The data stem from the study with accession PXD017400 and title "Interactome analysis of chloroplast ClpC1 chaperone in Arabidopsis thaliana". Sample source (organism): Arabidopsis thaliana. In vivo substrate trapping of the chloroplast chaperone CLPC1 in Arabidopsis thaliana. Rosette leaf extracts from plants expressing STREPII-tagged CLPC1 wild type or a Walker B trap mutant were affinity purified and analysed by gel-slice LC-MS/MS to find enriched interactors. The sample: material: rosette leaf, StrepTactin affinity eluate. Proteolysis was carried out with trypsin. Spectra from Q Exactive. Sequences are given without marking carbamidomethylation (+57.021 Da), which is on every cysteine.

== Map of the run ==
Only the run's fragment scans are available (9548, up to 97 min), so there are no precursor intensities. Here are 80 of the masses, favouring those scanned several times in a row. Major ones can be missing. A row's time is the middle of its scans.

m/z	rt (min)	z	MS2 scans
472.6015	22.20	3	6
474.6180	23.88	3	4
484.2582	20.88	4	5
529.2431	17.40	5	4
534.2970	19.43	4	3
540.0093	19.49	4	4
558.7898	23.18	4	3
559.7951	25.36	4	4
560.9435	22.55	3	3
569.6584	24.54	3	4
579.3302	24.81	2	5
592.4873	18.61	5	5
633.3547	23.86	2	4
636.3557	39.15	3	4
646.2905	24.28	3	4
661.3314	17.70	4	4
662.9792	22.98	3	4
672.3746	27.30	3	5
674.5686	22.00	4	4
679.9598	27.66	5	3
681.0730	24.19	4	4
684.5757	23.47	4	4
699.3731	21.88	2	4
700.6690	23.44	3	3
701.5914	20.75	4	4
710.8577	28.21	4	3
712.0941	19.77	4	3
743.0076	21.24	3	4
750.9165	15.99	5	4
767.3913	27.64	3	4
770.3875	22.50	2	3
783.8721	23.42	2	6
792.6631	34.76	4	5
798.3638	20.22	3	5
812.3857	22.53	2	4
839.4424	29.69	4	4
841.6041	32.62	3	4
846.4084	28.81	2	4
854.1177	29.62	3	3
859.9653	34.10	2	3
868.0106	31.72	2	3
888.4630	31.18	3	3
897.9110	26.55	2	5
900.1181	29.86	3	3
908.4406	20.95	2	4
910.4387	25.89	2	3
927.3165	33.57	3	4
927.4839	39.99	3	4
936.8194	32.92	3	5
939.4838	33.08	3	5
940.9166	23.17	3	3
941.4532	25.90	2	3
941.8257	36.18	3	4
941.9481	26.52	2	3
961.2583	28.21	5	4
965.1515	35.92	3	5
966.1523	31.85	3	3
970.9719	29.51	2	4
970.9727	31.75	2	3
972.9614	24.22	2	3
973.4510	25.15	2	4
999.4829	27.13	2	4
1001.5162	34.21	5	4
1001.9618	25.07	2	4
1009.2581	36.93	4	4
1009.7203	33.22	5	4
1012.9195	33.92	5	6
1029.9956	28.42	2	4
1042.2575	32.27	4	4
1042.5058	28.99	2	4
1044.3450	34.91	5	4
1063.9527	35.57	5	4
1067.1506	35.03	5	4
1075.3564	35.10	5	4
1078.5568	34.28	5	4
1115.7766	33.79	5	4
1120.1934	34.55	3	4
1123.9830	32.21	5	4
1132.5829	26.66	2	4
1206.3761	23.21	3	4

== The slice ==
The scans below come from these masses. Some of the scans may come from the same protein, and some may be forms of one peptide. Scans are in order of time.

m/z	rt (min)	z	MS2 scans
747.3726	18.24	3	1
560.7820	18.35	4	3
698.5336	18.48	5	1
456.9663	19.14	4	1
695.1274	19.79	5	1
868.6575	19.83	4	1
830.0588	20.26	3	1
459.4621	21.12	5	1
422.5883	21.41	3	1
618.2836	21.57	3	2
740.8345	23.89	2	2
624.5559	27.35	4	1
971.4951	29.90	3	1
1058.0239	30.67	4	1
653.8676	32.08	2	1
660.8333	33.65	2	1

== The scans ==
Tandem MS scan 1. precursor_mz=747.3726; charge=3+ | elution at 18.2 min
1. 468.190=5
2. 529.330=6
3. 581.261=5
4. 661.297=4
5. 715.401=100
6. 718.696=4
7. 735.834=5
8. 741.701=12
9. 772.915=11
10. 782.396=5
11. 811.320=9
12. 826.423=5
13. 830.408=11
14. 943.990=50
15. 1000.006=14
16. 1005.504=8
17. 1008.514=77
ID: SHENIDDPARADVYKPSLGR
How sure: very likely
Competing matches: n/a
Assigned peaks: 715.40 (y13(2+)); 772.92 (y14(2+) +D); 943.99 (y17(2+) +NID); 1008.51 (y18(2+) +E); 468.19 (b4); 581.26 (b5 +I); 811.32 (b7 +DD); 661.30 (b12(2+)); 1000.01 (y18-NH3(2+)); 741.70 (prec-NH3(3+))

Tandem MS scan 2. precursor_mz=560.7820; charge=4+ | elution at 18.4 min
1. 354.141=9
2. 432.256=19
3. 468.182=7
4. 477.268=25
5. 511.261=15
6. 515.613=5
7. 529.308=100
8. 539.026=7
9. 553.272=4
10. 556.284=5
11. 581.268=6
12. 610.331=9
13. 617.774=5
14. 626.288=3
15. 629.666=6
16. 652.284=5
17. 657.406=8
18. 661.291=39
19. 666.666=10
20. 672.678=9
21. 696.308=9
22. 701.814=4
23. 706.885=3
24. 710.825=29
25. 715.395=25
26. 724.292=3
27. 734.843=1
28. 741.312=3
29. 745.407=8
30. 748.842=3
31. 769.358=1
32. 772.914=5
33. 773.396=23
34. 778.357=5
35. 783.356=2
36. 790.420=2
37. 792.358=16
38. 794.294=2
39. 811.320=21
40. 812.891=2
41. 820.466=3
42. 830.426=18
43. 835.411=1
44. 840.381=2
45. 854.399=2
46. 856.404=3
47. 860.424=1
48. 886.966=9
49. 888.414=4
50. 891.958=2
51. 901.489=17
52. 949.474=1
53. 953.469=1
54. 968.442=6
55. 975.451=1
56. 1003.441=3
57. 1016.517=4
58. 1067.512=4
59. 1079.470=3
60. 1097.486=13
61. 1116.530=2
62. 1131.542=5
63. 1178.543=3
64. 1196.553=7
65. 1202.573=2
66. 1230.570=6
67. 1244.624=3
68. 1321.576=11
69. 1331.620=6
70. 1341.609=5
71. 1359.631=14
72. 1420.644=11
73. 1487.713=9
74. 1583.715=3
The same neutral mass as scan 1, in a different charge state and at about the same time. Shared peaks include that scan's b4, b5, b7, b12(2+), y13(2+) and y14(2+).
ID: SHENIDDPARADVYKPSLGR
How sure: near certain
Competing matches: n/a
Assigned peaks: 432.26 (y4); 529.31 (y5 +P); 657.41 (y6 +K); 820.47 (y7 +Y); 715.40 (y13(2+)); 477.27 (y13(3+)); 772.91 (y14(2+) +D); 515.61 (y14(3+)); 830.43 (y15(2+) +D); 886.97 (y16(2+) +I); 629.67 (y17(3+) +N); 672.68 (y18(3+) +E); 539.03 (y19(4+) +H); 354.14 (b3 +SHE); 468.18 (b4 +N); 581.27 (b5 +I); 811.32 (b7 +DD); 1321.58 (b12); 661.29 (b12(2+)); 1420.64 (b13 +V); 710.83 (b13(2+)); 1583.72 (b14 +Y); 792.36 (b14(2+)); 856.40 (b15(2+) +K); 706.89 (y13-NH3(2+)); 794.29 (b7-NH3); 652.28 (b12-H2O(2+)); 701.81 (b13-H2O(2+)); 783.36 (b14-H2O(2+)); 553.27 (a5); 556.28 (prec-H2O(4+)); 511.26 (internal-PARAD); 610.33 (internal-PARADV)

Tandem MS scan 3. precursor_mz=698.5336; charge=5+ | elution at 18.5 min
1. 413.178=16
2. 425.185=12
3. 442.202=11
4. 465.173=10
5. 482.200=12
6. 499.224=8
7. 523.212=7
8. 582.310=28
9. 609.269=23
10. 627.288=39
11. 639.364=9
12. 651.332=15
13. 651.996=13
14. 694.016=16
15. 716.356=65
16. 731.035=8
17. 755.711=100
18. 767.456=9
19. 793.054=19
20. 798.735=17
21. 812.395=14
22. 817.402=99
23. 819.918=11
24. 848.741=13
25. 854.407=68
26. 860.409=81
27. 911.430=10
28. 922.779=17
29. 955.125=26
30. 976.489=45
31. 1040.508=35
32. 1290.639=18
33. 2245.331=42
ID: QGQQGQPWEGQGQQGQQGFRDMHQKVEHVR
How sure: very likely
Competing matches: n/a
Assigned peaks: 639.36 (y5); 767.46 (y6 +K); 582.31 (y9(2+) +MHQ); 819.92 (y13(2+)); 976.49 (y16(2+) +GQQ); 651.33 (y16(3+)); 1040.51 (y17(2+) +Q); 694.02 (y17(3+)); 755.71 (y19(3+) +GQ); 817.40 (y21(3+) +GQ); 860.41 (y22(3+) +E); 442.20 (b4); 499.22 (b5 +G); 627.29 (b6 +Q); 425.19 (b4-NH3); 482.20 (b5-NH3); 609.27 (b6-H2O)

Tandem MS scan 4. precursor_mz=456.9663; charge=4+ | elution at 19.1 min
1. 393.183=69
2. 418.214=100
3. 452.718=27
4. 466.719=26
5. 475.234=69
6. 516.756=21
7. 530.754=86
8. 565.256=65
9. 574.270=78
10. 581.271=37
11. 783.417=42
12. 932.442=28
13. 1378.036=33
ID: TDRHFQFQSPYEGGR
How sure: very likely
Competing matches: n/a
Assigned peaks: 581.27 (y5); 932.44 (b7); 466.72 (b7(2+)); 530.75 (b8(2+) +Q); 574.27 (b9(2+) +S)

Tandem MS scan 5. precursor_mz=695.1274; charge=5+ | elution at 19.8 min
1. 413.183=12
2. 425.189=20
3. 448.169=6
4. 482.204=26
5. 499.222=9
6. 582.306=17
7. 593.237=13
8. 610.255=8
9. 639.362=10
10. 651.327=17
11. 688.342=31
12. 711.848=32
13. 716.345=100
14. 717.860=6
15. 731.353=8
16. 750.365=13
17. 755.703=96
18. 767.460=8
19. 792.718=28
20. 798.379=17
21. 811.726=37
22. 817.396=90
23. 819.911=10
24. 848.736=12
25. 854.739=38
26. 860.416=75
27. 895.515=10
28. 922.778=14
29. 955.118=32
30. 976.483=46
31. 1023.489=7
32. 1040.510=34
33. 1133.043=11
Against scan 3, the neutral mass is about 17.03 Da lighter. The peaks in common include that scan's y9(2+), y13(2+), y16(2+), y16(3+), y17(2+), y19(3+), y21(3+) and y22(3+). Moved by the same mass: scan 3's b5 to 482.20, b6 to 610.26.
ID: [-17.0265]-QGQQGQPWEGQGQQGQQGFRDMHQKVEHVR
How sure: very likely
Competing matches: n/a
Assigned peaks: 639.36 (y5); 767.46 (y6 +K); 895.52 (y7 +Q); 582.31 (y9(2+) +MH); 717.86 (y11(2+) +RD); 819.91 (y13(2+) +GF); 976.48 (y16(2+) +GQQ); 651.33 (y16(3+)); 1040.51 (y17(2+) +Q); 1133.04 (y19(2+) +GQ); 755.70 (y19(3+)); 798.38 (y20(3+) +Q); 817.40 (y21(3+) +G); 860.42 (y22(3+) +E); 482.20 (b5); 610.26 (b6 +Q); 593.24 (b6-NH3); 413.18 (internal-PWE)

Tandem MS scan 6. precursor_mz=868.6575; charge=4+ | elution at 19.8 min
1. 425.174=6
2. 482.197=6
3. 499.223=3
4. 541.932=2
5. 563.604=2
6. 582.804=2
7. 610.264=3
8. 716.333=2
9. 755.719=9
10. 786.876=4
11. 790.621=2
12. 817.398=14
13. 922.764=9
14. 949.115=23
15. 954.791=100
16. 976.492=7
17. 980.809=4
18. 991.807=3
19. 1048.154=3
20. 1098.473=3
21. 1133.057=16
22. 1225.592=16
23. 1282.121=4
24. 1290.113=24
The same neutral mass as scan 5, at another charge and at about the same time. Shared peaks include scan 5's b5, b6, y16(2+), y19(2+) and y21(3+).
ID: [-17.0265]-QGQQGQPWEGQGQQGQQGFRDMHQKVEHVR
How sure: toss-up
Competing matches: n/a
Assigned peaks: 976.49 (y16(2+)); 1133.06 (y19(2+) +GQQ); 1225.59 (y21(2+) +GQ); 817.40 (y21(3+)); 1290.11 (y22(2+) +E); 954.79 (y24(3+) +PW); 425.17 (b4); 482.20 (b5 +G); 610.26 (b6 +Q)

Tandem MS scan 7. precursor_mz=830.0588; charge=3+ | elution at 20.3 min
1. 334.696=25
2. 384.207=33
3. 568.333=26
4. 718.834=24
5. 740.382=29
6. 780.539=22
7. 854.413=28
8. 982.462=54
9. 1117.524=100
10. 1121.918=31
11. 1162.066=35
ID: VFHLAGN[+0.9840]NQQGGFGGSQQQQEQK
How sure: likely
Competing matches: VFHLAGNN[+0.9840]QQGGFGGSQQQQEQK, long shot
Assigned peaks for the first candidate: 1117.52 (y10); 384.21 (b3 +VFH); 568.33 (b5 +LA); 740.38 (b7 +GN[+0.9840]); 854.41 (b8 +N); 982.46 (b9 +Q)

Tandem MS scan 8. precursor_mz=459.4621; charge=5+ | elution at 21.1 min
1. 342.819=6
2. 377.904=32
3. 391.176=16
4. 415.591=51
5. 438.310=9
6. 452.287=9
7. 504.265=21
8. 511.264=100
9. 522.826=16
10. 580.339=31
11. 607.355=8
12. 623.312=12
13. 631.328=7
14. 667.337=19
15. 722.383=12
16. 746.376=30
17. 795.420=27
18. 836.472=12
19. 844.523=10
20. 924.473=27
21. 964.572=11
ID: DLKEHVIKPVIPEKYLDEK
How sure: near certain
Competing matches: n/a
Assigned peaks: 391.18 (y3 +DEK); 504.27 (y4 +L); 667.34 (y5 +Y); 795.42 (y6 +K); 924.47 (y7 +E); 511.26 (y8(2+) +P); 623.31 (b5); 722.38 (b6 +V); 580.34 (b10(2+))

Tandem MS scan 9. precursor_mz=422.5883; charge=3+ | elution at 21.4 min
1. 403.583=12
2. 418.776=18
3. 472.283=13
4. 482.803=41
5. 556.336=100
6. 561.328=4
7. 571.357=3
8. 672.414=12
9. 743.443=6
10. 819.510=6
ID: GPFQVVRPPLR
How sure: very likely
Competing matches: n/a
Assigned peaks: 418.78 (y7(2+)); 482.80 (y8(2+) +Q); 556.34 (y9(2+) +F); 403.58 (y10(3+) +P); 819.51 (y7-NH3)

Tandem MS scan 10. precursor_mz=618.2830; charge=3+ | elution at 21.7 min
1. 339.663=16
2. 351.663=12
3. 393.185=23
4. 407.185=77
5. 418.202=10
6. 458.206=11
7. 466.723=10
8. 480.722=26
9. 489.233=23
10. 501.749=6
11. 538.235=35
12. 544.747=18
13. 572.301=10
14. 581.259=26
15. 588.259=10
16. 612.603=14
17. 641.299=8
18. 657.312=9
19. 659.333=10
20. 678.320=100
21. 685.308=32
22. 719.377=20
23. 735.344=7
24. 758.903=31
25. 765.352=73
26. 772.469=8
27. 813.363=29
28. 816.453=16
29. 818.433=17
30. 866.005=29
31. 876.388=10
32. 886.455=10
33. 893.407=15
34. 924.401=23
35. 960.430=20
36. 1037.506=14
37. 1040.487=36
Against scan 4, this peptide measures about 27.99 Da heavier. Recurring here: that scan's y5. Shifted by that mass, divided by the ion's charge: that scan's b7 to 960.43, b7(2+) to 480.72, b8(2+) to 544.75, b9(2+) to 588.26.
ID: [+27.9949]-TDRHFQFQSPYEGGR
How sure: very likely
Competing matches: n/a
Assigned peaks: 418.20 (y4); 581.26 (y5 +Y); 678.32 (y6 +P); 339.66 (y6(2+)); 765.35 (y7 +S); 893.41 (y8 +Q); 1040.49 (y9 +F); 538.24 (b4); 685.31 (b5 +F); 813.36 (b6 +Q); 407.19 (b6(2+)); 960.43 (b7 +F); 480.72 (b7(2+)); 544.75 (b8(2+) +Q); 588.26 (b9(2+) +S); 876.39 (y8-NH3); 657.31 (a5); 612.60 (prec-NH3(3+))

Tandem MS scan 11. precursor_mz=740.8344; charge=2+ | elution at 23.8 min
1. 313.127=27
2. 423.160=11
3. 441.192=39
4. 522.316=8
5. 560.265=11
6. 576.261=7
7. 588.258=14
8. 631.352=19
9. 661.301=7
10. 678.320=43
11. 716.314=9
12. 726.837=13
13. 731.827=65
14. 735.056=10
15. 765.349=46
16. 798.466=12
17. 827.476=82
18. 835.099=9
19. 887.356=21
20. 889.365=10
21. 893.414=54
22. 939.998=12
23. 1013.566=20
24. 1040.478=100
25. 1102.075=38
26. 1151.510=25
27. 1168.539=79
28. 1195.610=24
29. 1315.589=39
Compared with scan 10, the neutral mass is about 372.17 Da lighter. The peaks in common include scan 10's y6, y7, y8 and y9. Shifted by that mass: that scan's b5 to 313.13 (b2 here), b6 to 441.19 (b3 here), b7 to 588.26 (b4 here).
ID: [+27.9949]-HFQFQSPYEGGR
How sure: very likely
Competing matches: n/a
Assigned peaks: 678.32 (y6); 765.35 (y7 +S); 893.41 (y8 +Q); 1040.48 (y9 +F); 1168.54 (y10 +Q); 1315.59 (y11 +F); 313.13 (b2 +[+27.9949]-HF); 441.19 (b3 +Q); 588.26 (b4 +F); 716.31 (b5 +Q); 661.30 (y6-NH3); 1151.51 (y10-NH3); 576.26 (y10-NH3(2+)); 560.27 (a4); 731.83 (prec-H2O(2+))

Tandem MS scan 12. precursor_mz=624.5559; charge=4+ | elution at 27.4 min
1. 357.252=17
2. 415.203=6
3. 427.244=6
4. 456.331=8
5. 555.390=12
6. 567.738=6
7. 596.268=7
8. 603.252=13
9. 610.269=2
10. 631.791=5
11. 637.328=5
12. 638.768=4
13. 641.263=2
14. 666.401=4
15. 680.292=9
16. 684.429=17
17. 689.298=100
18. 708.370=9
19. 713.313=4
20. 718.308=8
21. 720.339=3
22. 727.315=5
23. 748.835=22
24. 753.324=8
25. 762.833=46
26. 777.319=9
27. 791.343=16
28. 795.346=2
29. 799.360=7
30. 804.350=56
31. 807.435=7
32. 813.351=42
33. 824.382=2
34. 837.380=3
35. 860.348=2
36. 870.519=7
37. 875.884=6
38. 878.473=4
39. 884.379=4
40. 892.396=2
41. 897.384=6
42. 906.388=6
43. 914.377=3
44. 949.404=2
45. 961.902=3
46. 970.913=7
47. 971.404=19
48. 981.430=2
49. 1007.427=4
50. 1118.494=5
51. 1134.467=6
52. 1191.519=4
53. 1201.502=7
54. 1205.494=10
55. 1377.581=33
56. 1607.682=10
ID: TAAYGHFGRDDADFTWEVVKPL
How sure: very likely
Competing matches: n/a
Assigned peaks: 357.25 (y3 +KPL); 555.39 (y5 +VV); 684.43 (y6 +E); 870.52 (y7 +W); 1191.52 (b11); 596.27 (b11(2+)); 631.79 (b12(2+) +A); 1377.58 (b13 +D); 689.30 (b13(2+)); 762.83 (b14(2+) +F); 813.35 (b15(2+) +T); 906.39 (b16(2+) +W); 970.91 (b17(2+) +E); 427.24 (y7-NH3(2+)); 680.29 (b13-H2O(2+)); 1607.68 (b15-H2O); 804.35 (b15-H2O(2+)); 897.38 (b16-H2O(2+)); 961.90 (b17-H2O(2+)); 415.20 (internal-WEV)

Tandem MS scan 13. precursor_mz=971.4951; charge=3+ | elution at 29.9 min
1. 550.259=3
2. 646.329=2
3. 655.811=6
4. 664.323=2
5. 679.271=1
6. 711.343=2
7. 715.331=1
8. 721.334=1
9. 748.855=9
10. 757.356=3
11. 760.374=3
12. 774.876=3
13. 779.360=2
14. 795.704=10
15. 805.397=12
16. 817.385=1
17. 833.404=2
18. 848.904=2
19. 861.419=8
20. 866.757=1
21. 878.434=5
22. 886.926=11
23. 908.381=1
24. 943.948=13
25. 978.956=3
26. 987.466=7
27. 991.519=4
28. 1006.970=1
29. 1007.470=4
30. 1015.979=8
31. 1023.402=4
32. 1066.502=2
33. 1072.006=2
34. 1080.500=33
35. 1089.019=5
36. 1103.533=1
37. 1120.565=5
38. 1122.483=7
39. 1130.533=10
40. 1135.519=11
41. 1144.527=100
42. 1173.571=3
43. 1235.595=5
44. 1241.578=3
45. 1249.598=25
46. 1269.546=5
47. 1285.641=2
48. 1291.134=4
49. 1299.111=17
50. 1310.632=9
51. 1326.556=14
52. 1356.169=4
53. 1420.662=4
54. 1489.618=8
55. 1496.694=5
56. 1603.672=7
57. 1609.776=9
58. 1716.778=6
ID: RGDVFANTPGSAHWIYNSGEQPLVIIA
How sure: near certain
Competing matches: n/a
Assigned peaks: 646.33 (b6); 760.37 (b7 +N); 861.42 (b8 +T); 1173.57 (b12); 1310.63 (b13 +H); 655.81 (b13(2+)); 1496.69 (b14 +W); 748.86 (b14(2+)); 1609.78 (b15 +I); 805.40 (b15(2+)); 886.93 (b16(2+) +Y); 943.95 (b17(2+) +N); 987.47 (b18(2+) +S); 1015.98 (b19(2+) +G); 1080.50 (b20(2+) +E); 1144.53 (b21(2+) +Q); 1249.60 (b23(2+) +PL); 1299.11 (b24(2+) +V); 978.96 (b18-NH3(2+)); 1006.97 (b19-H2O(2+)); 1007.47 (b19-NH3(2+)); 1135.52 (b21-H2O(2+))

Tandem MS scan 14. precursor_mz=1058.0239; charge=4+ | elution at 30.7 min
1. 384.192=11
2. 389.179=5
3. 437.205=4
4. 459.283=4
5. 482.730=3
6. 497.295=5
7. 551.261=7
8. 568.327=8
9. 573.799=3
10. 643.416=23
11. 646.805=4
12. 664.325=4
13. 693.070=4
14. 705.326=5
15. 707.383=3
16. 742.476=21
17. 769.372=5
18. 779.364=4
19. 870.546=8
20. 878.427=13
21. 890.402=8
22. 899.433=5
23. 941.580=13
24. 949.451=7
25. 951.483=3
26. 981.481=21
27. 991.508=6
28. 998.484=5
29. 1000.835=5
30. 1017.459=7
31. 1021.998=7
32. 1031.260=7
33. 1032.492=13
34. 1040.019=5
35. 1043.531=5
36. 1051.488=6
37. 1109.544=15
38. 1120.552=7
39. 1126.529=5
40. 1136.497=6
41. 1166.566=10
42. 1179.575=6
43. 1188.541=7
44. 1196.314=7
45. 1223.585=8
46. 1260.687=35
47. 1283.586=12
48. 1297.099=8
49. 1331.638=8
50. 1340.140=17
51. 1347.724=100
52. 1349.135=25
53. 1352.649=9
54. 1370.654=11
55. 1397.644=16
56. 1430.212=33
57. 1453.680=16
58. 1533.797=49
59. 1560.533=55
ID: VFHLAGNNQQGGFGGSQQQQEQKNLWSGFDAQVIAQALK
How sure: very likely
Competing matches: n/a
Assigned peaks: 643.42 (y6); 742.48 (y7 +V); 870.55 (y8 +Q); 941.58 (y9 +A); 1260.69 (y12 +GFD); 1347.72 (y13 +S); 1533.80 (y14 +W); 1430.21 (y26(2+)); 497.30 (b4); 568.33 (b5 +A); 981.48 (b9); 1109.54 (b10 +Q); 1166.57 (b11 +G); 1223.59 (b12 +G); 1370.65 (b13 +F); 899.43 (b25(3+)); 482.73 (b9-NH3(2+)); 1352.65 (b13-H2O); 705.33 (b14-H2O(2+)); 1283.59 (b24-NH3(2+)); 1340.14 (b25-NH3(2+))

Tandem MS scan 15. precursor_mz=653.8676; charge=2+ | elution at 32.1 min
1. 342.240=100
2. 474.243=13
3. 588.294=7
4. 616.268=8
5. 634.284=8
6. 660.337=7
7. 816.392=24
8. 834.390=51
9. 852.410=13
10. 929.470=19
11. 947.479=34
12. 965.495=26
ID: VTSVNSYTLPIL
How sure: very likely
Competing matches: n/a
Assigned peaks: 342.24 (y3 +PIL); 588.29 (b6); 852.41 (b8 +YT); 965.50 (b9 +L); 834.39 (b8-H2O); 947.48 (b9-H2O)

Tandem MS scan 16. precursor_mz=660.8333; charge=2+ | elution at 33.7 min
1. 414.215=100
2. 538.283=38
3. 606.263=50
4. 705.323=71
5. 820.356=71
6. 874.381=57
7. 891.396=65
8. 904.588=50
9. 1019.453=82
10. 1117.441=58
ID: NLWSGFDAQVIA
How sure: likely
Competing matches: n/a
Assigned peaks: 414.22 (b3 +NLW); 705.32 (b6 +SGF); 820.36 (b7 +D); 891.40 (b8 +A); 1019.45 (b9 +Q); 874.38 (b8-NH3)

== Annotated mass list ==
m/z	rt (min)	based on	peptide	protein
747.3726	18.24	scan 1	SHENIDDPARADVYKPSLGR	CRC
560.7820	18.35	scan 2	SHENIDDPARADVYKPSLGR	CRC
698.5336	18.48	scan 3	QGQQGQPWEGQGQQGQQGFRDMHQKVEHVR	CRC
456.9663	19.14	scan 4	TDRHFQFQSPYEGGR	At5g40420
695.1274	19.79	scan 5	[-17.0265]-QGQQGQPWEGQGQQGQQGFRDMHQKVEHVR	CRC
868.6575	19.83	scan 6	[-17.0265]-QGQQGQPWEGQGQQGQQGFRDMHQKVEHVR (uncertain)	CRC, if the peptide is right
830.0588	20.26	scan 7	VFHLAGN[+0.9840]NQQGGFGGSQQQQEQK (site uncertain)	CRC
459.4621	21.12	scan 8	DLKEHVIKPVIPEKYLDEK	METK4 (or a close relative)
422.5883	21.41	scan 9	GPFQVVRPPLR	CRC
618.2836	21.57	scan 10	[+27.9949]-TDRHFQFQSPYEGGR	At5g40420
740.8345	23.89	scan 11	[+27.9949]-HFQFQSPYEGGR	At5g40420
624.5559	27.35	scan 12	TAAYGHFGRDDADFTWEVVKPL	METK4
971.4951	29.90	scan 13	RGDVFANTPGSAHWIYNSGEQPLVIIA	CRC
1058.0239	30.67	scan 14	VFHLAGNNQQGGFGGSQQQQEQKNLWSGFDAQVIAQALK	CRC
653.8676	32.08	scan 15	VTSVNSYTLPIL	CRC
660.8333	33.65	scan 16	NLWSGFDAQVIA (uncertain)	CRC, if the peptide is right

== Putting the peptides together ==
- Scans 1, 2, 3, 5, 7, 9, 13, 14 and 15: 7 peptides of 12S seed storage protein CRC (CRC, Q96318). These scans cover residues 171-227, 244-282, 306-316 and 344-375 of its 524 residues. Scans 6 and 16 may belong here too.
- Scans 4, 10 and 11: 2 peptides of Oleosin 21.2 kDa (At5g40420, Q39165). These scans cover residues 10-24 of its 199 residues.
- Scans 8 and 12: 2 peptides of S-adenosylmethionine synthase 4 (METK4, Q9LUT2). These scans cover residues 209-227 and 365-386 of its 393 residues. 1 of the peptides could also come from a close relative.